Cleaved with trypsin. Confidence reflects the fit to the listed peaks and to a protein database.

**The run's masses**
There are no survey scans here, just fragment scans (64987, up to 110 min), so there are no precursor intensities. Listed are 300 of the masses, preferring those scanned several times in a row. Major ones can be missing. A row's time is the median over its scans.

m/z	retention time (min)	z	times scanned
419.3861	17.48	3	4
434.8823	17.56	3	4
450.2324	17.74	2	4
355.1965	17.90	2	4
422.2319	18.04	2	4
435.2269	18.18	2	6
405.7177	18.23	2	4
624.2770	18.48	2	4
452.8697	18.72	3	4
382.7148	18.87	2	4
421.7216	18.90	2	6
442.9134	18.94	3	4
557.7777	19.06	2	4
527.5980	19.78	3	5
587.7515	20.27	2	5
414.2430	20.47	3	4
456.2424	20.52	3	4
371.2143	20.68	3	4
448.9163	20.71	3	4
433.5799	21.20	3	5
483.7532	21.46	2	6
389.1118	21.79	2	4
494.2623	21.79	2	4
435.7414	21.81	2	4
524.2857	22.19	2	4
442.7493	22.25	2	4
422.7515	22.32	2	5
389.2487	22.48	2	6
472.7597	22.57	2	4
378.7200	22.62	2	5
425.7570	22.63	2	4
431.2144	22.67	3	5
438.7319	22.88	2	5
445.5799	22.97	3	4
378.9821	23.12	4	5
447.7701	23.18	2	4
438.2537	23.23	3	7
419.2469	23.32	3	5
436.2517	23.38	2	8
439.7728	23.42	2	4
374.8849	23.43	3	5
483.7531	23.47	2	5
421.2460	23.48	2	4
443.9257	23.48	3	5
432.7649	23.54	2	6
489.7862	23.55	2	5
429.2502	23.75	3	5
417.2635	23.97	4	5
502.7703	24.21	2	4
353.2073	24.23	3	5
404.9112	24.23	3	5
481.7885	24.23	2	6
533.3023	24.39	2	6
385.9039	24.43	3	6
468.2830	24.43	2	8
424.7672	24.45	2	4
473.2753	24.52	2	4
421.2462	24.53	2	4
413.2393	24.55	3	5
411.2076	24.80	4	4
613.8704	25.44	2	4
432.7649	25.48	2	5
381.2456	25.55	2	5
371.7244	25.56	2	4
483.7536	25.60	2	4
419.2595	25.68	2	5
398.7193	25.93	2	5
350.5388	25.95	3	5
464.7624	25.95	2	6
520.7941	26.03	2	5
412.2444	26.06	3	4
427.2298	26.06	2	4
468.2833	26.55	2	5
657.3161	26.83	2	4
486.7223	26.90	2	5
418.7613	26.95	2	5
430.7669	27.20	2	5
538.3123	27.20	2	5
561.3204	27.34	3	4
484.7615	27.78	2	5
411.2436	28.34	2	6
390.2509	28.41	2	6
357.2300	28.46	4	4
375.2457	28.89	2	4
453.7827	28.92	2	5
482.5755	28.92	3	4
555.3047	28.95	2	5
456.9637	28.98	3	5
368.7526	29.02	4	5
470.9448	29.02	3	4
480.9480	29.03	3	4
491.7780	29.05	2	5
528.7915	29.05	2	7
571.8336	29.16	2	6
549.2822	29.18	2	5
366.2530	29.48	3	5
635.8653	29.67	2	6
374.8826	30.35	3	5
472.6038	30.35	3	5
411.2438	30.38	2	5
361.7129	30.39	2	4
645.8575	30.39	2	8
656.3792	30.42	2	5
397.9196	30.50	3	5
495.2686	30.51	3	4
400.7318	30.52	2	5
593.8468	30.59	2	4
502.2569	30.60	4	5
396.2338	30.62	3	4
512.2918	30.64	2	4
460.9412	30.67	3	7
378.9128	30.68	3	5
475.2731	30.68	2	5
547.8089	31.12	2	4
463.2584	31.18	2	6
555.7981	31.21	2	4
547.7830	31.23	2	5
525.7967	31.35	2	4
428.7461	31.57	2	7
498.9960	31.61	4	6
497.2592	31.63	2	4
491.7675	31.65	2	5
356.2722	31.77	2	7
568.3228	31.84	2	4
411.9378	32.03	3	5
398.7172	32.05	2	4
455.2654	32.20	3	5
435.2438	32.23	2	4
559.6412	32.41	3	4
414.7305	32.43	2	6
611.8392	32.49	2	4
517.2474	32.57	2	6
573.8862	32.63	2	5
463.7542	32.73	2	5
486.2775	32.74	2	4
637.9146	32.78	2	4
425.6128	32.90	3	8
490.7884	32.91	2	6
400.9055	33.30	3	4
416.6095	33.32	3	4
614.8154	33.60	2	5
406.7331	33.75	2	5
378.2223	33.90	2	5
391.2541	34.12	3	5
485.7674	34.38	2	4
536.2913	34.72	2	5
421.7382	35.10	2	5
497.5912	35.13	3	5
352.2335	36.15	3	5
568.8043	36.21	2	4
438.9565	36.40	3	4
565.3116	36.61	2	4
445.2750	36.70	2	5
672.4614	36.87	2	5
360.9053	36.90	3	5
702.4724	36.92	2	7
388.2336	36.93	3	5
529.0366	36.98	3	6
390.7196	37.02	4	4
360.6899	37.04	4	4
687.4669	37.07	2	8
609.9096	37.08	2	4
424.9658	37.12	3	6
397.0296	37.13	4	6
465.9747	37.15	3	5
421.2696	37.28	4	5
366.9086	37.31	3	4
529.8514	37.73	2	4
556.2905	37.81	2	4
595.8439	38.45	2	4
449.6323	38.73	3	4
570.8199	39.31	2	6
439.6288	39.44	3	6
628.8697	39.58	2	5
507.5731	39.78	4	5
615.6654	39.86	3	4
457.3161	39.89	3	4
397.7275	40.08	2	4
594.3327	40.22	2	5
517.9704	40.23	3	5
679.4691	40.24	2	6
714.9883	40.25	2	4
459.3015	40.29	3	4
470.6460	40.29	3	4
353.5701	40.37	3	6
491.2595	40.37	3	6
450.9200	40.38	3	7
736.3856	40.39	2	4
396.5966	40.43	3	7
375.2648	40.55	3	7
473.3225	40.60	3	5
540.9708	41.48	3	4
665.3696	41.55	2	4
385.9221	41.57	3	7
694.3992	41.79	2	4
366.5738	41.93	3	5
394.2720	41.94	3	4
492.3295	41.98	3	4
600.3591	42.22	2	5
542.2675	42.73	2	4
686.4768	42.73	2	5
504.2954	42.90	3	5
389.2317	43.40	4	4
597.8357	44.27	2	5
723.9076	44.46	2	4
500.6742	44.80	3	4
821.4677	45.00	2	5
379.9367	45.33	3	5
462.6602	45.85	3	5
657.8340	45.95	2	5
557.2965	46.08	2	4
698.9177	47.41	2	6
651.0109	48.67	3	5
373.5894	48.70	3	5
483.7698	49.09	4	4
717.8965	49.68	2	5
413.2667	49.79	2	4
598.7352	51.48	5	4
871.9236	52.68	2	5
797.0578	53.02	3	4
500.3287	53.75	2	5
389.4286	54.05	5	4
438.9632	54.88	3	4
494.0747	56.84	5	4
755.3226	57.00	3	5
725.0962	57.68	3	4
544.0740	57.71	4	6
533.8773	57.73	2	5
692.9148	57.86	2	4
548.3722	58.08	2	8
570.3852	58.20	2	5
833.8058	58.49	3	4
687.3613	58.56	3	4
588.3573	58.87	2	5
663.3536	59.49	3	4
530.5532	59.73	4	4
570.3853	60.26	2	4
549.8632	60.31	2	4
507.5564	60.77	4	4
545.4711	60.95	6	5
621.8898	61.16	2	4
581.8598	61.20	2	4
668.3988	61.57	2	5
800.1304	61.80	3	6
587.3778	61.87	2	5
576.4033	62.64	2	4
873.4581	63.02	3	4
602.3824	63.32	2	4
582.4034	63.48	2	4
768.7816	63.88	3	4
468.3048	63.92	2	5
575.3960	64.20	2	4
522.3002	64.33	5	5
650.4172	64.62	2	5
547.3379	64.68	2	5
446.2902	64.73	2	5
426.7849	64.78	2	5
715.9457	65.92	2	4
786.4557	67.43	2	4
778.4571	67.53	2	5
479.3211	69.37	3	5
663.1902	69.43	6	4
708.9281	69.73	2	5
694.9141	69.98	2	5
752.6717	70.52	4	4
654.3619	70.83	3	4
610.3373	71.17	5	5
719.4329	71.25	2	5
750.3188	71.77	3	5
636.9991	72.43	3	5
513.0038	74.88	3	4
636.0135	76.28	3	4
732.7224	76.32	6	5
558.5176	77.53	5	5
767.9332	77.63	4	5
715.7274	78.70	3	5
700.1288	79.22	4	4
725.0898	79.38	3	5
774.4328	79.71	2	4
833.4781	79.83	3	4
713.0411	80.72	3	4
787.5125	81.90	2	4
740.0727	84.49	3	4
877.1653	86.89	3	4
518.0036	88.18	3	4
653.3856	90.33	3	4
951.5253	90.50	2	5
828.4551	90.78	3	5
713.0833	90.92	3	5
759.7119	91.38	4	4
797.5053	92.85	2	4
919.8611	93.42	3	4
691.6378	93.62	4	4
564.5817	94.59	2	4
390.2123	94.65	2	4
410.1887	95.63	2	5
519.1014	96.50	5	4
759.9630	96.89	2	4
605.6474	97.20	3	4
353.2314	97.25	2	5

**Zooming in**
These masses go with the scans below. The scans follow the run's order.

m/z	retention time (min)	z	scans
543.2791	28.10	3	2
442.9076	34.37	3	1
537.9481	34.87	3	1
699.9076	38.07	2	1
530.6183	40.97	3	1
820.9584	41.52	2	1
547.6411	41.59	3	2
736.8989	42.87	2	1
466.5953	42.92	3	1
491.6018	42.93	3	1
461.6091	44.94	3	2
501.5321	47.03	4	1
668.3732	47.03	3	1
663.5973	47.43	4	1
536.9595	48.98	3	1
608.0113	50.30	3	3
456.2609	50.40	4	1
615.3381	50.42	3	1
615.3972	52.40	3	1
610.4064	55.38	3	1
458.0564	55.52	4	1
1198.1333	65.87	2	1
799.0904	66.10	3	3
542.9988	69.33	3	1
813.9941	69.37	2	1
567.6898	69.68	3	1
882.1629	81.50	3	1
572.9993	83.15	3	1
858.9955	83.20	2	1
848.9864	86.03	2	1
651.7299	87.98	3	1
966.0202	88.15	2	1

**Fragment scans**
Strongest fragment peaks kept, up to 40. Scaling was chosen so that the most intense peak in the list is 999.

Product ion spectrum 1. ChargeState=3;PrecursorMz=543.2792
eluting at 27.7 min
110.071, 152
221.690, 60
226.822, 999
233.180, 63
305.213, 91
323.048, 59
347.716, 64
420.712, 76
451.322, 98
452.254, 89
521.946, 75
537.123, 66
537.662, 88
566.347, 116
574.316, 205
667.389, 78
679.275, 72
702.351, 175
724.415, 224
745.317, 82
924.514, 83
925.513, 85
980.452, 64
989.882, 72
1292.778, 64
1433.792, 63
Peptide candidates:
* [TMTpro]-M[Oxidation]ADEHGTDK[TMTpro], probability 99%
Labelled peaks:
| m/z | ion |
|---|---|
| 724.415 | y4 |
| 574.316 | b3-CH4SO |
| 110.071 | immonium H |
| 566.347 | y2 |
| 451.322 | y1 |
| 305.213 | intact tag |
| 452.254 | b1 |
| 667.389 | y3 |
| 521.946 | prec-CH4SO³⁺ |

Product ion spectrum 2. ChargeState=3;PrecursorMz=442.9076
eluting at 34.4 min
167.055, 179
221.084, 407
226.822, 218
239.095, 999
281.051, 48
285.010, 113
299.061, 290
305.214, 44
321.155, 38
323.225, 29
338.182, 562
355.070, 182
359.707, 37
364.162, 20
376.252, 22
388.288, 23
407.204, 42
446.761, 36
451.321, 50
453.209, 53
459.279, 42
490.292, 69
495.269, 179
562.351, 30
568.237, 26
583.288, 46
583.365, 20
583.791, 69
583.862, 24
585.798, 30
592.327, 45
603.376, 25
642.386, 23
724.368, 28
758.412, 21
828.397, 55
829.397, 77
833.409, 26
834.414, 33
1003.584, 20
Peptide candidates:
* [TMTpro]-ANLRDN[Deamidated]YR, probability 99%
Labelled peaks:
| m/z | ion |
|---|---|
| 338.182 | y2 |
| 495.269 | b6²⁺ |
| 490.292 | b2 |
| 453.209 | y3 |
| 305.214 | intact tag |
| 321.155 | y2-NH3 |
| 568.237 | y4 |
| 603.376 | b3 |
| 376.252 | b1 |

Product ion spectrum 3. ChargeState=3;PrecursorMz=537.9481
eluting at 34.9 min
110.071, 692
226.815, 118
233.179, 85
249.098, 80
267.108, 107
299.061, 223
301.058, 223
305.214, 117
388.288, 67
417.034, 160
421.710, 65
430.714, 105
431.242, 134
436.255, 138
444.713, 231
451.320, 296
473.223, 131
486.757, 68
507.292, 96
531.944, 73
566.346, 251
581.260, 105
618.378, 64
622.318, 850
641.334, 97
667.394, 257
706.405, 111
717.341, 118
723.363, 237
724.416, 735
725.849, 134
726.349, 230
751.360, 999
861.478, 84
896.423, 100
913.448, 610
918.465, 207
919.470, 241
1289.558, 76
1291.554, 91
Against scan 1, this peptide measures about 15.99 Da lighter. Shared peaks include scan 1's y1, y2, y3 and y4. Moved by the same mass: scan 1's b1 to 436.255.
Peptide candidates:
* [TMTpro]-MADEHGTDK[TMTpro], probability 99%
Labelled peaks:
| m/z | ion |
|---|---|
| 751.360 | b4 |
| 622.318 | b3 |
| 724.416 | y4 |
| 110.071 | immonium H |
| 451.320 | y1 |
| 667.394 | y3 |
| 566.346 | y2 |
| 723.363 | a4 |
| 444.713 | b5²⁺ |
| 436.255 | b1 |
| 431.242 | y5²⁺ |
| 473.223 | b6²⁺ |
| 305.214 | intact tag |
| 706.405 | y4-H2O |
| 267.108 | internal EH |
| 581.260 | b8²⁺ |
| 507.292 | b2 |
| 861.478 | y5 |
| 249.098 | internal EH-H2O |
| 531.944 | prec-H2O³⁺ |
| 486.757 | y6-H2O²⁺ |

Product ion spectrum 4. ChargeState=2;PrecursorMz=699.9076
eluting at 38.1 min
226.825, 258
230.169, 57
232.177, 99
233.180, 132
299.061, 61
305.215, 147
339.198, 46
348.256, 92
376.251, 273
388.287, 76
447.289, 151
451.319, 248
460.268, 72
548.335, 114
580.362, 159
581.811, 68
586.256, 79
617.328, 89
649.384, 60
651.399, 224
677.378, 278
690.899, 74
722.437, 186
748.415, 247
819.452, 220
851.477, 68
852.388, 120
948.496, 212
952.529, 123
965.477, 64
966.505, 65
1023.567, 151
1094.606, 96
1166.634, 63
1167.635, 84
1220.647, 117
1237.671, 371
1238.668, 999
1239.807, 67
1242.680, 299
Peptide candidates:
* [TMTpro]-AATEAAEK[TMTpro], probability 99%
Labelled peaks:
| m/z | ion |
|---|---|
| 677.378 | b4 |
| 376.251 | b1 |
| 451.319 | y1 |
| 748.415 | b5 |
| 651.399 | y3 |
| 819.452 | b6 |
| 948.496 | b7 |
| 722.437 | y4 |
| 580.362 | y2 |
| 1023.567 | y7 |
| 447.289 | b2 |
| 305.215 | intact tag |
| 952.529 | y6 |
| 548.335 | b3 |
| 348.256 | a1 |
| 690.899 | prec-H2O²⁺ |
| 851.477 | y5 |
| 649.384 | a4 |

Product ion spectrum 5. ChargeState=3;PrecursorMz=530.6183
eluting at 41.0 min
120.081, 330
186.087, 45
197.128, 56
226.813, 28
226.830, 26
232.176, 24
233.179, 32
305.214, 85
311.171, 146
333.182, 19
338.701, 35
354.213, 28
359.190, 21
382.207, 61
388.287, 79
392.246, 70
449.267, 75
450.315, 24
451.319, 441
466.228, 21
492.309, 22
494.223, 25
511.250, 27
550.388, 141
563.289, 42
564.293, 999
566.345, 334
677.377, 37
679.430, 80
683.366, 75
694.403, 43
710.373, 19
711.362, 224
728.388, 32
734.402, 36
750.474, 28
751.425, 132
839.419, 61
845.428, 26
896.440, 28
Peptide candidates:
* [TMTpro]-SGDFQGQDK[TMTpro], probability 99%
Labelled peaks:
| m/z | ion |
|---|---|
| 564.293 | b3 |
| 451.319 | y1 |
| 566.345 | y2 |
| 120.081 | immonium F |
| 711.362 | b4 |
| 751.425 | y4 |
| 305.214 | intact tag |
| 683.366 | a4 |
| 449.267 | b2 |
| 392.246 | b1 |
| 839.419 | b5 |
| 186.087 | internal QG |
| 694.403 | y3 |
| 677.377 | y3-NH3 |
| 734.402 | y4-NH3 |
| 338.701 | y3-H2O²⁺ |
| 896.440 | b6 |

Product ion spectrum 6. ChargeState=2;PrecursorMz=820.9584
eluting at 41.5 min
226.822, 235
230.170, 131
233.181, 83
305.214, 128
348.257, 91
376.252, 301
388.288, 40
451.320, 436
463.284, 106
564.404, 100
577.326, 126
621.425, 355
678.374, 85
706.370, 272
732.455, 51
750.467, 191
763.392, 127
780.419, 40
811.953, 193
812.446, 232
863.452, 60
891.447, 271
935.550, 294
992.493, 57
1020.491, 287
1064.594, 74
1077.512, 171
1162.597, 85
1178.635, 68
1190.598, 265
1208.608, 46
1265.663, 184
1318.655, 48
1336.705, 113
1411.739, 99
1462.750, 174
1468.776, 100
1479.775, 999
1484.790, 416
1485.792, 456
Peptide candidates:
* [TMTpro]-ASNEGQEGLK[TMTpro], probability 99%
Labelled peaks:
| m/z | ion |
|---|---|
| 451.320 | y1 |
| 621.425 | y3 |
| 376.252 | b1 |
| 935.550 | y6 |
| 1020.491 | b7 |
| 706.370 | b4 |
| 891.447 | b6 |
| 1190.598 | b9 |
| 812.446 | prec-NH3²⁺ |
| 811.953 | prec-H2O²⁺ |
| 750.467 | y4 |
| 1265.663 | y9 |
| 1077.512 | b8 |
| 305.214 | intact tag |
| 763.392 | b5 |
| 577.326 | b3 |
| 463.284 | b2 |
| 564.404 | y2 |
| 348.257 | a1 |
| 1162.597 | a9 |
| 678.374 | a4 |
| 1064.594 | y7 |
| 1178.635 | y8 |
| 863.452 | a6 |
| 992.493 | a7 |
| 732.455 | y4-H2O |

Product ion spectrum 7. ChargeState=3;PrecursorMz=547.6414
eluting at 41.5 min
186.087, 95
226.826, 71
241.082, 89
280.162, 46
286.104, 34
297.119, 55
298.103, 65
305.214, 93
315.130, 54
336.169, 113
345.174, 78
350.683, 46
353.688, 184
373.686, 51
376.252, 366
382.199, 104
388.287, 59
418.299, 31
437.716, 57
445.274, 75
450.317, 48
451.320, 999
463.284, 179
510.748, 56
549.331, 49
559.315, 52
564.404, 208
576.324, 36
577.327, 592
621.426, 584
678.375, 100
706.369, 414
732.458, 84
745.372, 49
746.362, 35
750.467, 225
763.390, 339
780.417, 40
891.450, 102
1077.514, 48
The same neutral mass as scan 6, at another charge and at about the same time. Recurring here: that scan's b4, b5, b6, b8, y1, y2, y3 and y4.
Peptide candidates:
* [TMTpro]-ASNEGQEGLK[TMTpro], probability 99%
Labelled peaks:
| m/z | ion |
|---|---|
| 451.320 | y1 |
| 577.327 | b3 |
| 621.426 | y3 |
| 706.369 | b4 |
| 376.252 | b1 |
| 763.390 | b5 |
| 750.467 | y4 |
| 564.404 | y2 |
| 463.284 | b2 |
| 891.450 | b6 |
| 678.375 | a4 |
| 186.087 | internal GQ |
| 305.214 | intact tag |
| 732.458 | y4-H2O |
| 445.274 | b2-H2O |
| 297.119 | internal EGQ-H2O |
| 315.130 | internal EGQ |
| 559.315 | b3-H2O |
| 549.331 | a3 |
| 1077.514 | b8 |
| 746.362 | b5-NH3 |

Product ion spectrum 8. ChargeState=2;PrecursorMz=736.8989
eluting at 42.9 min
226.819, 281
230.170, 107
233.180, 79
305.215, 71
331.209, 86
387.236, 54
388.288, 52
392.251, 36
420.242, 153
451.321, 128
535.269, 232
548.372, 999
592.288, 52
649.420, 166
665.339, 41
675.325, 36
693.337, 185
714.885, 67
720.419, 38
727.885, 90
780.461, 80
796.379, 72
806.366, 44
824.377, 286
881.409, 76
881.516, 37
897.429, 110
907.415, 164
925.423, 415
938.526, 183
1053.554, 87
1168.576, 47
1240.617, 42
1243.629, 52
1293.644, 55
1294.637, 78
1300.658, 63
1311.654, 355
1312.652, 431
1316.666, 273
Peptide candidates:
* [TMTpro]-DDGTMTPK[TMTpro], probability 99%
Labelled peaks:
| m/z | ion |
|---|---|
| 548.372 | y2 |
| 925.423 | b6 |
| 824.377 | b5 |
| 535.269 | b2 |
| 693.337 | b4 |
| 938.526 | y6 |
| 649.420 | y3 |
| 907.415 | b6-H2O |
| 420.242 | b1 |
| 451.321 | y1 |
| 897.429 | a6 |
| 727.885 | prec-H2O²⁺ |
| 1053.554 | y7 |
| 780.461 | y4 |
| 796.379 | a5 |
| 305.215 | intact tag |
| 592.288 | b3 |
| 806.366 | b5-H2O |
| 665.339 | a4 |
| 881.516 | y5 |
| 392.251 | a1 |
| 675.325 | b4-H2O |

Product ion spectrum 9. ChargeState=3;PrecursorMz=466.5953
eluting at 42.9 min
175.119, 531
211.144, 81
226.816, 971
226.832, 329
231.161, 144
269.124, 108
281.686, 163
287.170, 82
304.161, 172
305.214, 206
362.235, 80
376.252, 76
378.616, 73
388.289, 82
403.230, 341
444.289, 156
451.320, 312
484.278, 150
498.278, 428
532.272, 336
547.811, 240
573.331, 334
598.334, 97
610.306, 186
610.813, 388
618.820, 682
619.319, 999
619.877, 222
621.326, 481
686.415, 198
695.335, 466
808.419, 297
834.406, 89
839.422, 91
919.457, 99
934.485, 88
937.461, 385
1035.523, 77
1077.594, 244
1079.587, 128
Peptide candidates:
* [TMTpro]-RELYEVER, probability 99%
Labelled peaks:
| m/z | ion |
|---|---|
| 175.119 | y1 |
| 695.335 | y5 |
| 498.278 | b5²⁺ |
| 937.461 | y7 |
| 403.230 | y3 |
| 532.272 | y4 |
| 573.331 | b2-NH3 |
| 808.419 | y6 |
| 1077.594 | b6-NH3 |
| 547.811 | b6²⁺ |
| 305.214 | intact tag |
| 686.415 | b3-NH3 |
| 304.161 | y2 |
| 231.161 | b1²⁺ |
| 919.457 | y7-H2O |
| 287.170 | b2-NH3²⁺ |

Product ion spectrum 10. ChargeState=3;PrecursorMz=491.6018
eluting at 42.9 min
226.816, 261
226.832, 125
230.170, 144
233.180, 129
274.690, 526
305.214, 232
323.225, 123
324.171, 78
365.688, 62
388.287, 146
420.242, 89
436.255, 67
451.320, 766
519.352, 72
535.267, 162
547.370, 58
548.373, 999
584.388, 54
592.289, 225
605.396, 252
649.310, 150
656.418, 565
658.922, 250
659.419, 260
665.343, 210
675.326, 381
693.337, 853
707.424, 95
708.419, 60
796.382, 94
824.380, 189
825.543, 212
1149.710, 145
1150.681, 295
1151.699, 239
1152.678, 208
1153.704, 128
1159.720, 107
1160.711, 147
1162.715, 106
The same neutral mass as scan 8, in a different charge state and at about the same time. The peaks in common include that scan's b1, b2, b3, b4, b5, y1 and y2.
Peptide candidates:
* [TMTpro]-DDGTMTPK[TMTpro], probability 99%
Labelled peaks:
| m/z | ion |
|---|---|
| 548.373 | y2 |
| 693.337 | b4 |
| 451.320 | y1 |
| 274.690 | y2²⁺ |
| 675.326 | b4-H2O |
| 305.214 | intact tag |
| 592.289 | b3 |
| 665.343 | a4 |
| 824.380 | b5 |
| 535.267 | b2 |
| 796.382 | a5 |
| 420.242 | b1 |

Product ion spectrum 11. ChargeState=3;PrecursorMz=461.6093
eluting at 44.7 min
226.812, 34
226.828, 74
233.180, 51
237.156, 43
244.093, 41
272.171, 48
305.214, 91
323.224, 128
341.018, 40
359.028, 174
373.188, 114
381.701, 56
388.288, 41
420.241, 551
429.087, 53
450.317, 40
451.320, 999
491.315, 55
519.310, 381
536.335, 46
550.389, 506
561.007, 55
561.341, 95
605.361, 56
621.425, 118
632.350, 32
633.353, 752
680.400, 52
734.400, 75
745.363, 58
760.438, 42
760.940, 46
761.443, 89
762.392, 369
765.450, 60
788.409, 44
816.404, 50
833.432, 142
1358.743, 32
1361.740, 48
Peptide candidates:
* [TMTpro]-DVNEAVK[TMTpro], probability 99%
Labelled peaks:
| m/z | ion |
|---|---|
| 451.320 | y1 |
| 633.353 | b3 |
| 420.241 | b1 |
| 550.389 | y2 |
| 519.310 | b2 |
| 762.392 | b4 |
| 833.432 | b5 |
| 621.425 | y3 |
| 305.214 | intact tag |
| 734.400 | a4 |
| 745.363 | b4-NH3 |
| 605.361 | a3 |
| 491.315 | a2 |
| 816.404 | b5-NH3 |
| 244.093 | internal NE |

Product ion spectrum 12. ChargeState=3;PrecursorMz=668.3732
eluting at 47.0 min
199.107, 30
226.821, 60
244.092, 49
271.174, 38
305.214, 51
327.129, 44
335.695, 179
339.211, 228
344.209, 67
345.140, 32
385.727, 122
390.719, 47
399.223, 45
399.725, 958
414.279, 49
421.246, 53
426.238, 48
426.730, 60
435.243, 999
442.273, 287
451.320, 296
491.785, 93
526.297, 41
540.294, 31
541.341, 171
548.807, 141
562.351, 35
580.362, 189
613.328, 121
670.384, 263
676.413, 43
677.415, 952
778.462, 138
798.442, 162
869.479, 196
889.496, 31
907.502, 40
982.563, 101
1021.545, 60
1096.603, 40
Peptide candidates:
* [TMTpro]-HVEQALNETPEK[TMTpro], probability 99%
Labelled peaks:
| m/z | ion |
|---|---|
| 435.243 | b5²⁺ |
| 399.725 | b4²⁺ |
| 677.415 | y3 |
| 451.320 | y1 |
| 442.273 | b1 |
| 670.384 | b3 |
| 339.211 | y3²⁺ |
| 869.479 | b5 |
| 580.362 | y2 |
| 335.695 | b3²⁺ |
| 541.341 | b2 |
| 798.442 | b4 |
| 548.807 | b7²⁺ |
| 778.462 | y4 |
| 613.328 | b8²⁺ |
| 982.563 | b6 |
| 491.785 | b6²⁺ |
| 1021.545 | y6 |
| 426.730 | b5-NH3²⁺ |
| 305.214 | intact tag |
| 414.279 | a1 |
| 244.092 | internal NE |
| 426.238 | b5-H2O²⁺ |
| 390.719 | b4-H2O²⁺ |
| 327.129 | internal NET-H2O |
| 907.502 | y5 |
| 1096.603 | b7 |
| 271.174 | b2²⁺ |
| 562.351 | y2-H2O |
| 345.140 | internal NET |
| 540.294 | b7-NH3²⁺ |
| 889.496 | y5-H2O |
| 199.107 | internal TP |

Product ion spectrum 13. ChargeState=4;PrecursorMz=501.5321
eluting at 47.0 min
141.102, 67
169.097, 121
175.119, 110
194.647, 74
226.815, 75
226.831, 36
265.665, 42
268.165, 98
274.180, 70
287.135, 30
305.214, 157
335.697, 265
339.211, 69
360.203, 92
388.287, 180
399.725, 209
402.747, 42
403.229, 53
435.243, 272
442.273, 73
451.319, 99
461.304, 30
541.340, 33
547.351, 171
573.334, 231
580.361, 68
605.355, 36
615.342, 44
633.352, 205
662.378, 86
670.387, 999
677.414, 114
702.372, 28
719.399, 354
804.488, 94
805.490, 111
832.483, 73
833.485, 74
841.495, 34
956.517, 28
Same neutral mass as scan 12, at another charge and at about the same time. Shared peaks include scan 12's b3, b3²⁺, b4²⁺, b5²⁺, y1, y2, y3 and y3²⁺.
Peptide candidates:
* [TMTpro]-HVEQALNETPEK[TMTpro], probability 99%
Labelled peaks:
| m/z | ion |
|---|---|
| 670.387 | b3 |
| 435.243 | b5²⁺ |
| 335.697 | b3²⁺ |
| 399.725 | b4²⁺ |
| 305.214 | intact tag |
| 677.414 | y3 |
| 451.319 | y1 |
| 442.273 | b1 |
| 339.211 | y3²⁺ |
| 580.361 | y2 |
| 541.340 | b2 |

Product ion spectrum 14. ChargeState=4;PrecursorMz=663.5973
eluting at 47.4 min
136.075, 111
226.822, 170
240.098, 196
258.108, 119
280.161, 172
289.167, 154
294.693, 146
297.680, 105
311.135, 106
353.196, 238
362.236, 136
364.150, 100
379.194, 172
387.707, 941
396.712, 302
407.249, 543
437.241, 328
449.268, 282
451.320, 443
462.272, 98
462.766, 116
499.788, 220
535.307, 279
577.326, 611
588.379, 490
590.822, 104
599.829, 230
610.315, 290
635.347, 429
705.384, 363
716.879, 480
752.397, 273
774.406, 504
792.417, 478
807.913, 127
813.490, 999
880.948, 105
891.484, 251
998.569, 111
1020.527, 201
Peptide candidates:
* [TMTpro]-GSQQSVEQAYAEAGQPQHK[TMTpro], probability 99%
Labelled peaks:
| m/z | ion |
|---|---|
| 813.490 | y4 |
| 577.326 | b3 |
| 407.249 | y4²⁺ |
| 774.406 | b5-H2O |
| 588.379 | y2 |
| 716.879 | y10²⁺ |
| 792.417 | b5 |
| 451.320 | y1 |
| 635.347 | y9²⁺ |
| 705.384 | b4 |
| 449.268 | b2 |
| 535.307 | y7²⁺ |
| 752.397 | y11²⁺ |
| 891.484 | b6 |
| 599.829 | y8²⁺ |
| 499.788 | y6²⁺ |
| 1020.527 | b7 |
| 240.098 | internal EQ-H2O |
| 294.693 | y2²⁺ |
| 362.236 | b1 |
| 807.913 | y12-NH3²⁺ |
| 258.108 | internal EQ |
| 462.766 | y5-NH3²⁺ |
| 136.075 | immonium Y |
| 998.569 | y6 |
| 880.948 | y13²⁺ |
| 590.822 | y8-H2O²⁺ |
| 364.150 | internal YAE |

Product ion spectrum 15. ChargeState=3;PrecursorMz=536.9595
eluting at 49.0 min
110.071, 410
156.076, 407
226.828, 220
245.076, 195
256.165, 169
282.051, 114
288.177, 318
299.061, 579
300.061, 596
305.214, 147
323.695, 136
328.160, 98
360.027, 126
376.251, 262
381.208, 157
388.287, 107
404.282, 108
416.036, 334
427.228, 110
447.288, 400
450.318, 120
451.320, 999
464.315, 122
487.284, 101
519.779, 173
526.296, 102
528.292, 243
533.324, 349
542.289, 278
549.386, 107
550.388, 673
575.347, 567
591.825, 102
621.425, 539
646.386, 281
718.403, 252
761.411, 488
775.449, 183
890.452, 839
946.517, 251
Peptide candidates:
* [TMTpro]-VELENGHVVTAH, probability 99%
Labelled peaks:
| m/z | ion |
|---|---|
| 110.071 | immonium H |
| 156.076 | y1 |
| 533.324 | b2 |
| 542.289 | b7²⁺ |
| 946.517 | b6 |
| 775.449 | b4 |
| 305.214 | intact tag |
| 427.228 | y4 |
| 404.282 | b1 |
| 526.296 | y5 |
| 591.825 | b8²⁺ |
| 328.160 | y3 |

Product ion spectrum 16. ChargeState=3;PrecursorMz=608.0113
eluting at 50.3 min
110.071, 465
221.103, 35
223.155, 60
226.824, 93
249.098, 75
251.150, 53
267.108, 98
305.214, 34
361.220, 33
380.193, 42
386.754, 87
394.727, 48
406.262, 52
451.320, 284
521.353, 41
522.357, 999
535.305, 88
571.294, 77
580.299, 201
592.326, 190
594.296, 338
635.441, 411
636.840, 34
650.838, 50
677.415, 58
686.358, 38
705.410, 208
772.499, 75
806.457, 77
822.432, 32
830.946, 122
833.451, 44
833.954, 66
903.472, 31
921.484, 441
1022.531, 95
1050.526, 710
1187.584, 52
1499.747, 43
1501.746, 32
Peptide candidates:
* [TMTpro]-TEGLTDEHIAK[TMTpro], probability 99%
Labelled peaks:
| m/z | ion |
|---|---|
| 522.357 | y2 |
| 1050.526 | b7 |
| 110.071 | immonium H |
| 921.484 | b6 |
| 635.441 | y3 |
| 594.296 | b8²⁺ |
| 451.320 | y1 |
| 705.410 | b4 |
| 592.326 | b3 |
| 267.108 | internal EH |
| 1022.531 | a7 |
| 535.305 | b2 |
| 386.754 | y4²⁺ |
| 806.457 | b5 |
| 249.098 | internal EH-H2O |
| 772.499 | y4 |
| 223.155 | internal HI-CO |
| 677.415 | a4 |
| 251.150 | internal HI |
| 1187.584 | b8 |
| 406.262 | b1 |
| 650.838 | b9²⁺ |
| 380.193 | internal EHI |
| 686.358 | b10²⁺ |
| 305.214 | intact tag |
| 903.472 | b6-H2O |

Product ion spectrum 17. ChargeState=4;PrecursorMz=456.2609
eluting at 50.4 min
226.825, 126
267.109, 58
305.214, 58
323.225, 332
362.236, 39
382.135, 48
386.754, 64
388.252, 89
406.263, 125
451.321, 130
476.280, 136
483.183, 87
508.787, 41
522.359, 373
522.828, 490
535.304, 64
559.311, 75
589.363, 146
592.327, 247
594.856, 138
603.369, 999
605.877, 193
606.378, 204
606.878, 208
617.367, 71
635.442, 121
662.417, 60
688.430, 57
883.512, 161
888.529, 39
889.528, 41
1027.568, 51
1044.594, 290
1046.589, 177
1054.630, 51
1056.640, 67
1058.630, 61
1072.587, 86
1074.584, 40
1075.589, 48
Same neutral mass as scan 16, at another charge and at about the same time. Recurring here: that scan's b1, b2, b3, y1, y2, y3 and y4²⁺.
Peptide candidates:
* [TMTpro]-TEGLTDEHIAK[TMTpro], probability 99%
Labelled peaks:
| m/z | ion |
|---|---|
| 522.359 | y2 |
| 592.327 | b3 |
| 451.321 | y1 |
| 406.263 | b1 |
| 635.442 | y3 |
| 483.183 | internal TDEH |
| 559.311 | y7²⁺ |
| 535.304 | b2 |
| 386.754 | y4²⁺ |
| 305.214 | intact tag |
| 382.135 | internal DEH |
| 508.787 | y6²⁺ |

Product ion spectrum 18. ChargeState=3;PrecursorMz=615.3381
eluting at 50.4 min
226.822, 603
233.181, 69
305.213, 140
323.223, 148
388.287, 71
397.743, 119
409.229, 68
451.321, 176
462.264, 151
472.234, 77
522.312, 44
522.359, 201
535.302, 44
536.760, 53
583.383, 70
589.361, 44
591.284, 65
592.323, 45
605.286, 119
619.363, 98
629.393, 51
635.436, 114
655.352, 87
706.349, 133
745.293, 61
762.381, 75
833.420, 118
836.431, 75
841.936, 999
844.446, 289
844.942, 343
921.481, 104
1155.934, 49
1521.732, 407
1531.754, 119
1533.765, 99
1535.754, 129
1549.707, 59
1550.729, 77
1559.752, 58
Relative to scan 17, the neutral mass is about 21.98 Da heavier. The peaks in common include scan 17's b2, b3, y1, y2 and y3.
Peptide candidates:
* [TMTpro]-TEGLTDEHIAK[TMTpro] and a sodium ion in place of a proton (+21.982 Da), position not fixed by the fragments, probability 90%
Labelled peaks:
| m/z | ion |
|---|---|
| 522.359 | y2 |
| 451.321 | y1 |
| 462.264 | y5²⁺ |
| 305.213 | intact tag |
| 605.286 | b8²⁺ |
| 635.436 | y3 |
| 921.481 | b6 |
| 655.352 | y9²⁺ |
| 592.323 | b3 |
| 535.302 | b2 |

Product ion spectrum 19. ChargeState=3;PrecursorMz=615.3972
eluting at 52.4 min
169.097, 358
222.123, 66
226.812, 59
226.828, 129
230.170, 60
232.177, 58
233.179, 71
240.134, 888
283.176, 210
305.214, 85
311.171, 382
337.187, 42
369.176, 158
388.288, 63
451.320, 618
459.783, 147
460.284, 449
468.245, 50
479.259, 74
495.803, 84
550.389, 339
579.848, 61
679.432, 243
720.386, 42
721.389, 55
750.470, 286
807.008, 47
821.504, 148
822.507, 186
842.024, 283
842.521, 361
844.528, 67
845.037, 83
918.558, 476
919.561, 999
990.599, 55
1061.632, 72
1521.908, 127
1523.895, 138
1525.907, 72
Peptide candidates:
* [TMTpro]-GTITINGK[TMTpro]K[TMTpro], probability 60%
Labelled peaks:
| m/z | ion |
|---|---|
| 451.320 | y1 |
| 305.214 | intact tag |

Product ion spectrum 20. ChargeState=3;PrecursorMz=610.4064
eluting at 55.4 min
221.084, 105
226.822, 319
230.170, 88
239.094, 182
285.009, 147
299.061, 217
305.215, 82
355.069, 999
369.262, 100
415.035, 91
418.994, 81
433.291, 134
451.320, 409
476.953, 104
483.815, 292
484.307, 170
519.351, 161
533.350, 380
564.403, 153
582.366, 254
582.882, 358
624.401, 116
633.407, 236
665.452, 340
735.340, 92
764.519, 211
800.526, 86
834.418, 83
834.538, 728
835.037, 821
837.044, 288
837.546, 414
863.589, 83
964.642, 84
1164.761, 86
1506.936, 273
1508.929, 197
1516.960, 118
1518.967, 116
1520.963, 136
Peptide candidates:
* [TMTpro]-K[TMTpro]QTVVTIK[TMTpro], probability 99%
Labelled peaks:
| m/z | ion |
|---|---|
| 451.320 | y1 |
| 533.350 | b4²⁺ |
| 582.882 | b5²⁺ |
| 665.452 | y3 |
| 483.815 | b3²⁺ |
| 633.407 | b6²⁺ |
| 764.519 | y4 |
| 564.403 | y2 |
| 433.291 | b2²⁺ |
| 624.401 | b6-H2O²⁺ |
| 369.262 | b1²⁺ |
| 1164.761 | b5 |
| 964.642 | y6 |
| 863.589 | y5 |
| 305.215 | intact tag |

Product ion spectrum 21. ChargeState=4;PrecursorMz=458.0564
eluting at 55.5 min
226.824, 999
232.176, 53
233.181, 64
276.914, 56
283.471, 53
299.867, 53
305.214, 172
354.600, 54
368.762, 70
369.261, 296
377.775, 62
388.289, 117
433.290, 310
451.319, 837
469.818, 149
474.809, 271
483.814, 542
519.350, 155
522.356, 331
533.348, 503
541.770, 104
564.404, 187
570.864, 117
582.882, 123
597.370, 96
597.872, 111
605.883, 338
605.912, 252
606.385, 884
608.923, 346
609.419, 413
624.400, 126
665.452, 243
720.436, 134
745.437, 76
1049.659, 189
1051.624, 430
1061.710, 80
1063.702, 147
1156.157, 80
The same neutral mass as scan 20, in a different charge state and at about the same time. Recurring here: that scan's b1²⁺, b2²⁺, b3²⁺, b4²⁺, b5²⁺, y1, y2 and y3.
Peptide candidates:
* [TMTpro]-K[TMTpro]QTVVTIK[TMTpro], probability 99%
Labelled peaks:
| m/z | ion |
|---|---|
| 451.319 | y1 |
| 483.814 | b3²⁺ |
| 533.348 | b4²⁺ |
| 433.290 | b2²⁺ |
| 369.261 | b1²⁺ |
| 474.809 | b3-H2O²⁺ |
| 665.452 | y3 |
| 564.404 | y2 |
| 305.214 | intact tag |
| 624.400 | b6-H2O²⁺ |
| 582.882 | b5²⁺ |

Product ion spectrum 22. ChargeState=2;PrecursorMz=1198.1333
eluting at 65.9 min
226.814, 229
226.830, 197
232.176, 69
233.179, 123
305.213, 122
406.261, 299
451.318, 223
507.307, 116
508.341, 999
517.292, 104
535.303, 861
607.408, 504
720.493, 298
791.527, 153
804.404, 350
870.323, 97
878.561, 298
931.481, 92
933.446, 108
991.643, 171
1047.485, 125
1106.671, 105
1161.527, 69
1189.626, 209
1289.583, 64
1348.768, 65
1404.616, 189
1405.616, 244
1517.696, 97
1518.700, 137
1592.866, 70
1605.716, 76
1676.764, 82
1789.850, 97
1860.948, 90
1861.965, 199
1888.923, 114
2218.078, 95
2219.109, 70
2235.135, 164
Peptide candidates:
* [TMTpro]-TEPGDENNQDISALVGK[TMTpro], probability 99%
Labelled peaks:
| m/z | ion |
|---|---|
| 508.341 | y2 |
| 535.303 | b2 |
| 607.408 | y3 |
| 804.404 | b5 |
| 406.261 | b1 |
| 720.493 | y4 |
| 878.561 | y6 |
| 1405.616 | b10 M+1 |
| 451.318 | y1 |
| 1189.626 | prec-NH3²⁺ |
| 1861.965 | y15 M+1 |
| 1404.616 | b10 |
| 991.643 | y7 |
| 791.527 | y5 |
| 1518.700 | b11 M+1 |
| 1047.485 | b7 |
| 305.213 | intact tag |
| 507.307 | a2 |
| 933.446 | b6 |
| 1106.671 | y8 |
| 517.292 | b2-H2O |
| 1517.696 | b11 |
| 1860.948 | y15 |
| 1161.527 | b8 |
| 1348.768 | y10 |
| 1289.583 | b9 |

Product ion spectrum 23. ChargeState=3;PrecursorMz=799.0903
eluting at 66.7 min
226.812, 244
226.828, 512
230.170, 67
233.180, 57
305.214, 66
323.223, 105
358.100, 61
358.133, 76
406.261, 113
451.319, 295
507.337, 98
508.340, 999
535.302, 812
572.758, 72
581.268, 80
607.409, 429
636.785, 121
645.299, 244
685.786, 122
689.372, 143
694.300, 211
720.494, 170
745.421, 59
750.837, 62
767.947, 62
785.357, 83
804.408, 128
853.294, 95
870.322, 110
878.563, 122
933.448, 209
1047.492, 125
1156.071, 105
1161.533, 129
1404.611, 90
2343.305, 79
The same neutral mass as scan 22, in a different charge state. Recurring here: scan 22's b7, b8, b10, y1, y2, y3, y4 and y6.
Peptide candidates:
* [TMTpro]-TEPGDENNQDISALVGK[TMTpro], probability 99%
Labelled peaks:
| m/z | ion |
|---|---|
| 508.340 | y2 |
| 535.302 | b2 |
| 607.409 | y3 |
| 451.319 | y1 |
| 933.448 | b6 |
| 720.494 | y4 |
| 689.372 | b4 |
| 1161.533 | b8 |
| 804.408 | b5 |
| 1047.492 | b7 |
| 878.563 | y6 |
| 406.261 | b1 |
| 1404.611 | b10 |
| 358.133 | internal ENN |
| 305.214 | intact tag |

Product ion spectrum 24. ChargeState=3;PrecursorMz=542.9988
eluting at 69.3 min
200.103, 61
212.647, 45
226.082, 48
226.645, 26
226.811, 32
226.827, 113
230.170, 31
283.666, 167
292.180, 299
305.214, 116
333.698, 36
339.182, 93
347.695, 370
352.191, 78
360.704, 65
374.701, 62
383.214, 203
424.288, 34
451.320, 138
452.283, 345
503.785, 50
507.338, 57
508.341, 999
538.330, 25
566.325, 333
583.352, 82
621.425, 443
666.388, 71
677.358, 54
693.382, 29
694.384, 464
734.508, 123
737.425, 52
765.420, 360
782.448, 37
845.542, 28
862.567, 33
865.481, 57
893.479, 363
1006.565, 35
Peptide candidates:
* [TMTpro]-FNQAQLLGK[TMTpro], probability 99%
Labelled peaks:
| m/z | ion |
|---|---|
| 508.341 | y2 |
| 694.384 | b3 |
| 621.425 | y3 |
| 893.479 | b5 |
| 765.420 | b4 |
| 452.283 | b1 |
| 566.325 | b2 |
| 451.320 | y1 |
| 734.508 | y4 |
| 305.214 | intact tag |
| 666.388 | a3 |
| 200.103 | internal QA |
| 865.481 | a5 |
| 677.358 | b3-NH3 |
| 737.425 | a4 |
| 1006.565 | b6 |
| 424.288 | a1 |
| 862.567 | y5 |
| 845.542 | y5-NH3 |
| 538.330 | a2 |

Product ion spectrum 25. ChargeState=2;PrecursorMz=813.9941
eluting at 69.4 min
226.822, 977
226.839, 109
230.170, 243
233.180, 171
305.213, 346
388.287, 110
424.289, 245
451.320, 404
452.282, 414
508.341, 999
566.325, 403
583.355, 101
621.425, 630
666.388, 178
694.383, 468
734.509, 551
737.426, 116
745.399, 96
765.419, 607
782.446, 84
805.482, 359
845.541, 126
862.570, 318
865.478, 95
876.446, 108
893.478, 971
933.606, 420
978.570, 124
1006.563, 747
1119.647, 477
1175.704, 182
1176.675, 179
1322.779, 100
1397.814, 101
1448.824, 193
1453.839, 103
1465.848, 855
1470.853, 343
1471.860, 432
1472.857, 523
Same neutral mass as scan 24, in a different charge state and at about the same time. The peaks in common include scan 24's b4, b5, b6, y1, y2, y3, y4 and y5.
Peptide candidates:
* [TMTpro]-FNQAQLLGK[TMTpro], probability 99%
Labelled peaks:
| m/z | ion |
|---|---|
| 508.341 | y2 |
| 893.478 | b5 |
| 1006.563 | b6 |
| 621.425 | y3 |
| 765.419 | b4 |
| 734.509 | y4 |
| 1119.647 | b7 |
| 694.383 | b3 |
| 933.606 | y6 |
| 452.282 | b1 |
| 451.320 | y1 |
| 566.325 | b2 |
| 805.482 | prec-NH3²⁺ |
| 305.213 | intact tag |
| 862.570 | y5 |
| 424.289 | a1 |
| 1175.704 | y8 |
| 1176.675 | b8 |
| 666.388 | a3 |
| 845.541 | y5-NH3 |
| 978.570 | a6 |
| 737.426 | a4 |
| 876.446 | b5-NH3 |
| 865.478 | a5 |

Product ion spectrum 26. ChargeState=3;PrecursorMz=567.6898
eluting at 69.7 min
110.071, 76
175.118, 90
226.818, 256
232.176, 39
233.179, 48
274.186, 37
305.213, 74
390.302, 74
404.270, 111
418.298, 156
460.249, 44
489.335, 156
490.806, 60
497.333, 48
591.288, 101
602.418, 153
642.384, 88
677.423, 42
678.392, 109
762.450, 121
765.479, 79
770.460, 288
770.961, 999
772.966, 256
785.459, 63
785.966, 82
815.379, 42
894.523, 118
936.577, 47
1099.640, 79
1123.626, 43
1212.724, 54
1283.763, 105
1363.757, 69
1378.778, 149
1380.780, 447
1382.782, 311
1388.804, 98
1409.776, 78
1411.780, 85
Peptide candidates:
* [TMTpro]-IALYELSK[TMTpro]R, probability 99%
Labelled peaks:
| m/z | ion |
|---|---|
| 489.335 | b2 |
| 418.298 | b1 |
| 602.418 | b3 |
| 894.523 | b5 |
| 404.270 | y4²⁺ |
| 1283.763 | y8 |
| 175.118 | y1 |
| 642.384 | y8²⁺ |
| 765.479 | b4 |
| 1099.640 | y6 |
| 390.302 | a1 |
| 305.213 | intact tag |
| 1212.724 | y7 |
| 936.577 | y5 |
| 677.423 | y3-NH3 |

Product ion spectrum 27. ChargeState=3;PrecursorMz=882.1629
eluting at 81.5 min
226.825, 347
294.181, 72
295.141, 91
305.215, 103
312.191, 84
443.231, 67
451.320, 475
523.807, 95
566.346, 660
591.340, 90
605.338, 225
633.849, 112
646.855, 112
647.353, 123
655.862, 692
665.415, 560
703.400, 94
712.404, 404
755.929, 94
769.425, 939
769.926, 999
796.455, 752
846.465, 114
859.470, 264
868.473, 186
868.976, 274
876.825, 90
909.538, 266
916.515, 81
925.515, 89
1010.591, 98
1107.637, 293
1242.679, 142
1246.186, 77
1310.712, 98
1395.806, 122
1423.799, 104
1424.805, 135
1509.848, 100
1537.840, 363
Peptide candidates:
* [TMTpro]-LRPNNFYTLNPTIMVDK[TMTpro], probability 99%
Labelled peaks:
| m/z | ion |
|---|---|
| 769.926 | b10²⁺ M+1 |
| 769.425 | b10²⁺ |
| 796.455 | y4 |
| 655.862 | b8²⁺ |
| 566.346 | y2 |
| 665.415 | y3 |
| 451.320 | y1 |
| 712.404 | b9²⁺ |
| 1537.840 | b10 |
| 1107.637 | y7 |
| 868.976 | b12²⁺ M+1 |
| 909.538 | y5 |
| 859.470 | b12-H2O²⁺ |
| 605.338 | b7²⁺ |
| 868.473 | b12²⁺ |
| 1424.805 | b9 M+1 |
| 647.353 | b8-NH3²⁺ |
| 1395.806 | a9 |
| 646.855 | b8-H2O²⁺ |
| 1423.799 | b9 |
| 305.215 | intact tag |
| 1509.848 | a10 |
| 1010.591 | y6 |
| 1310.712 | b8 |
| 523.807 | b6²⁺ |
| 703.400 | b9-H2O²⁺ |
| 312.191 | internal PTI |
| 294.181 | internal PTI-H2O |
| 443.231 | internal PTIM |

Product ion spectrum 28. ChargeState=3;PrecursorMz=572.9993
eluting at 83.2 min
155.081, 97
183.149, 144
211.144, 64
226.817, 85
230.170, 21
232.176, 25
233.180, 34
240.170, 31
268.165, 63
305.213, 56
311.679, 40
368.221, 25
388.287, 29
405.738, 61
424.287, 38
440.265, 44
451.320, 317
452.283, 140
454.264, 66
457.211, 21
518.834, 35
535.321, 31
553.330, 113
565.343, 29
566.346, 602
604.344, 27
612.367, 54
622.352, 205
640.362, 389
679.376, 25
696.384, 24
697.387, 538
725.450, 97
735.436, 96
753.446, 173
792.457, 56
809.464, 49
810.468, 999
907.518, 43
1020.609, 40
Peptide candidates:
* [TMTpro]-FTSLGPLMDK[TMTpro], probability 99%
Labelled peaks:
| m/z | ion |
|---|---|
| 810.468 | b5 |
| 566.346 | y2 |
| 697.387 | y3 |
| 640.362 | b3 |
| 451.320 | y1 |
| 622.352 | b3-H2O |
| 753.446 | b4 |
| 183.149 | internal PL-CO |
| 452.283 | b1 |
| 553.330 | b2 |
| 725.450 | a4 |
| 155.081 | internal GP |
| 735.436 | b4-H2O |
| 454.264 | y5²⁺ |
| 211.144 | internal PL |
| 268.165 | internal LGP |
| 405.738 | y4²⁺ |
| 305.213 | intact tag |
| 792.457 | b5-H2O |
| 612.367 | a3 |
| 907.518 | b6 |
| 1020.609 | b7 |
| 424.287 | a1 |
| 535.321 | b2-H2O |
| 679.376 | y3-H2O |
| 457.211 | internal PLMD |

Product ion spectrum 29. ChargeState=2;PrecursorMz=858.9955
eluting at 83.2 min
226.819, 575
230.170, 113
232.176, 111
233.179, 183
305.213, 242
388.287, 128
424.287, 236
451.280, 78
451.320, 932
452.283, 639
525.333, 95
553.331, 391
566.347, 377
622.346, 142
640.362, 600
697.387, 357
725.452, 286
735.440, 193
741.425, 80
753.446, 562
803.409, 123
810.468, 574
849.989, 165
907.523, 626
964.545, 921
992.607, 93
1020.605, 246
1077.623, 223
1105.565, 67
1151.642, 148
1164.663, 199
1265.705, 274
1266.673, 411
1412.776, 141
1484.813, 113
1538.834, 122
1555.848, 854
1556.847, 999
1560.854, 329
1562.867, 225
Same neutral mass as scan 28, at another charge and at about the same time. Recurring here: that scan's b3, b4, b5, b6, b7, y1, y2 and y3.
Peptide candidates:
* [TMTpro]-FTSLGPLMDK[TMTpro], probability 99%
Labelled peaks:
| m/z | ion |
|---|---|
| 451.320 | y1 |
| 964.545 | y6 |
| 452.283 | b1 |
| 907.523 | b6 |
| 640.362 | b3 |
| 810.468 | b5 |
| 753.446 | b4 |
| 1266.673 | b9 |
| 553.331 | b2 |
| 566.347 | y2 |
| 697.387 | y3 |
| 725.452 | a4 |
| 1265.705 | y9 |
| 1020.605 | b7 |
| 305.213 | intact tag |
| 424.287 | a1 |
| 1077.623 | y7 |
| 1164.663 | y8 |
| 735.440 | b4-H2O |
| 849.989 | prec-H2O²⁺ |
| 1151.642 | b8 |
| 622.346 | b3-H2O |
| 525.333 | a2 |
| 992.607 | a7 |

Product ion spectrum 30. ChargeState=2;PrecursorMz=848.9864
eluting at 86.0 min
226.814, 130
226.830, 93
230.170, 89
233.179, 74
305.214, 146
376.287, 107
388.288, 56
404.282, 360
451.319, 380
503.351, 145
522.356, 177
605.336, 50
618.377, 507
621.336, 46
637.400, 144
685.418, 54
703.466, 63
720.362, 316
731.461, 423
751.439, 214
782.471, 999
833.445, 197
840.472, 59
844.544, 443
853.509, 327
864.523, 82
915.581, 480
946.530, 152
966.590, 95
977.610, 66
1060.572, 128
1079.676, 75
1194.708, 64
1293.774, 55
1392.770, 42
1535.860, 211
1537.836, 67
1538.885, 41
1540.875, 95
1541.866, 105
Peptide candidates:
* [TMTpro]-GGWDLINWK[TMTpro], probability 99%
Labelled peaks:
| m/z | ion |
|---|---|
| 451.319 | y1 |
| 720.362 | b4 |
| 751.439 | y3 |
| 833.445 | b5 |
| 946.530 | b6 |
| 305.214 | intact tag |
| 637.400 | y2 |
| 1060.572 | b7 |
| 864.523 | y4 |
| 977.610 | y5 |
| 840.472 | prec-NH3²⁺ |
| 605.336 | b3 |
Further peaks fit a co-eluting peptide: [TMTpro]-VVDLLAPYAK[TMTpro]/2 at m/z 849.03, with b2 503.351, y2 522.356, b3 618.377, y3 685.418, b4 731.461, y4 782.471, b5 844.544, y5 853.509, b6 915.581, y6 966.590, y7 1079.676, y8 1194.708, y9 1293.774

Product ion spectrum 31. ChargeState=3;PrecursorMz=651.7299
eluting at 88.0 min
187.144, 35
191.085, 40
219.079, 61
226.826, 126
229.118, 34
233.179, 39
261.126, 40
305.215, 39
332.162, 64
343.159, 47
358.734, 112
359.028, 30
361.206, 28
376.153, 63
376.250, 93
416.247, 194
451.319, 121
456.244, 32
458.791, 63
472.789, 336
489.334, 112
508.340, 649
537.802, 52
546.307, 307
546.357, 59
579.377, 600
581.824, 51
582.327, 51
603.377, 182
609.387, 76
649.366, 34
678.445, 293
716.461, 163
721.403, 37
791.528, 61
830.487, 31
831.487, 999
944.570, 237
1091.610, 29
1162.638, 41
Peptide candidates:
* [TMTpro]-ALGGLDIM[Oxidation]ALVAGK[TMTpro], probability 99%
Labelled peaks:
| m/z | ion |
|---|---|
| 831.487 | b6 |
| 508.340 | y2 |
| 579.377 | y3 |
| 678.445 | y4 |
| 944.570 | b7 |
| 603.377 | b4 |
| 716.461 | b5 |
| 451.319 | y1 |
| 489.334 | b2 |
| 376.250 | b1 |
| 332.162 | internal IM[Oxidation]A |
| 376.153 | internal DIM[Oxidation] |
| 219.079 | internal M[Oxidation]A |
| 791.528 | y5 |
| 546.357 | b3 |
| 343.159 | internal GGLD |
| 1162.638 | b9 |
| 191.085 | internal M[Oxidation]A-CO |
| 261.126 | internal IM[Oxidation] |
| 305.215 | intact tag |
| 229.118 | internal LD |
| 1091.610 | b8 |

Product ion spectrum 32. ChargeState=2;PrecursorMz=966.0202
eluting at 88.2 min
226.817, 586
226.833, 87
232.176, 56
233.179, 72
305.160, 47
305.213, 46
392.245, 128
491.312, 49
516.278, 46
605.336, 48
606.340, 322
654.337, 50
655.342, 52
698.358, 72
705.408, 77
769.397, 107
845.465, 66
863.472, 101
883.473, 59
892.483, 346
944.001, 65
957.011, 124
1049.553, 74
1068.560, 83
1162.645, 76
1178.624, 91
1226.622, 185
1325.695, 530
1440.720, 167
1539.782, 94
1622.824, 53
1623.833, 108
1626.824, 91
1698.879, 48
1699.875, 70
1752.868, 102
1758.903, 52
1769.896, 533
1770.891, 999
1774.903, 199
Peptide candidates:
* [TMTpro]-SVDVGTWIAGVGYRF, probability 99%
Labelled peaks:
| m/z | ion |
|---|---|
| 1325.695 | y12 |
| 606.340 | b3 |
| 1226.622 | y11 |
| 1440.720 | y13 |
| 392.245 | b1 |
| 957.011 | prec-H2O²⁺ |
| 769.397 | y7 |
| 863.472 | b6 |
| 1539.782 | y14 |
| 1068.560 | y9 |
| 705.408 | b4 |
| 1162.645 | b8 |
| 1049.553 | b7 |
| 698.358 | y6 |
| 845.465 | b6-H2O |
| 883.473 | b14²⁺ |
| 654.337 | y12-H2O²⁺ |
| 491.312 | b2 |
| 305.160 | y2-NH3 |
| 305.213 | intact tag |

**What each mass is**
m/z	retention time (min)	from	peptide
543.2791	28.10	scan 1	[TMTpro]-M[Oxidation]ADEHGTDK[TMTpro]
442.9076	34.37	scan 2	[TMTpro]-ANLRDN[Deamidated]YR
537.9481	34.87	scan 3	[TMTpro]-MADEHGTDK[TMTpro]
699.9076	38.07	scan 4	[TMTpro]-AATEAAEK[TMTpro]
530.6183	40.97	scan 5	[TMTpro]-SGDFQGQDK[TMTpro]
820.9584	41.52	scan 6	[TMTpro]-ASNEGQEGLK[TMTpro]
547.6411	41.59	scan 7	[TMTpro]-ASNEGQEGLK[TMTpro]
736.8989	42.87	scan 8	[TMTpro]-DDGTMTPK[TMTpro]
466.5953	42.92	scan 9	[TMTpro]-RELYEVER
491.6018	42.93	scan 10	[TMTpro]-DDGTMTPK[TMTpro]
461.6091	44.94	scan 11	[TMTpro]-DVNEAVK[TMTpro]
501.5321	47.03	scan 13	[TMTpro]-HVEQALNETPEK[TMTpro]
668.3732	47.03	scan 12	[TMTpro]-HVEQALNETPEK[TMTpro]
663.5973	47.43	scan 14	[TMTpro]-GSQQSVEQAYAEAGQPQHK[TMTpro]
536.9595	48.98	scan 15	[TMTpro]-VELENGHVVTAH
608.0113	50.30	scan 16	[TMTpro]-TEGLTDEHIAK[TMTpro]
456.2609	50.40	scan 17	[TMTpro]-TEGLTDEHIAK[TMTpro]
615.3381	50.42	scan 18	[TMTpro]-TEGLTDEHIAK[TMTpro] with a sodium ion in place of a proton (+21.982 Da); the site is not settled
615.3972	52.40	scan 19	[TMTpro]-GTITINGK[TMTpro]K[TMTpro] (uncertain)
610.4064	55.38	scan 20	[TMTpro]-K[TMTpro]QTVVTIK[TMTpro]
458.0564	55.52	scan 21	[TMTpro]-K[TMTpro]QTVVTIK[TMTpro]
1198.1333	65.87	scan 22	[TMTpro]-TEPGDENNQDISALVGK[TMTpro]
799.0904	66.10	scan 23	[TMTpro]-TEPGDENNQDISALVGK[TMTpro]
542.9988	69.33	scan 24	[TMTpro]-FNQAQLLGK[TMTpro]
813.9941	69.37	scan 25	[TMTpro]-FNQAQLLGK[TMTpro]
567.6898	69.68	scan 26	[TMTpro]-IALYELSK[TMTpro]R
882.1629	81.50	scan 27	[TMTpro]-LRPNNFYTLNPTIMVDK[TMTpro]
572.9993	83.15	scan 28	[TMTpro]-FTSLGPLMDK[TMTpro]
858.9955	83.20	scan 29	[TMTpro]-FTSLGPLMDK[TMTpro]
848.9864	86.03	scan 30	[TMTpro]-GGWDLINWK[TMTpro]
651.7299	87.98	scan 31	[TMTpro]-ALGGLDIM[Oxidation]ALVAGK[TMTpro]
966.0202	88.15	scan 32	[TMTpro]-SVDVGTWIAGVGYRF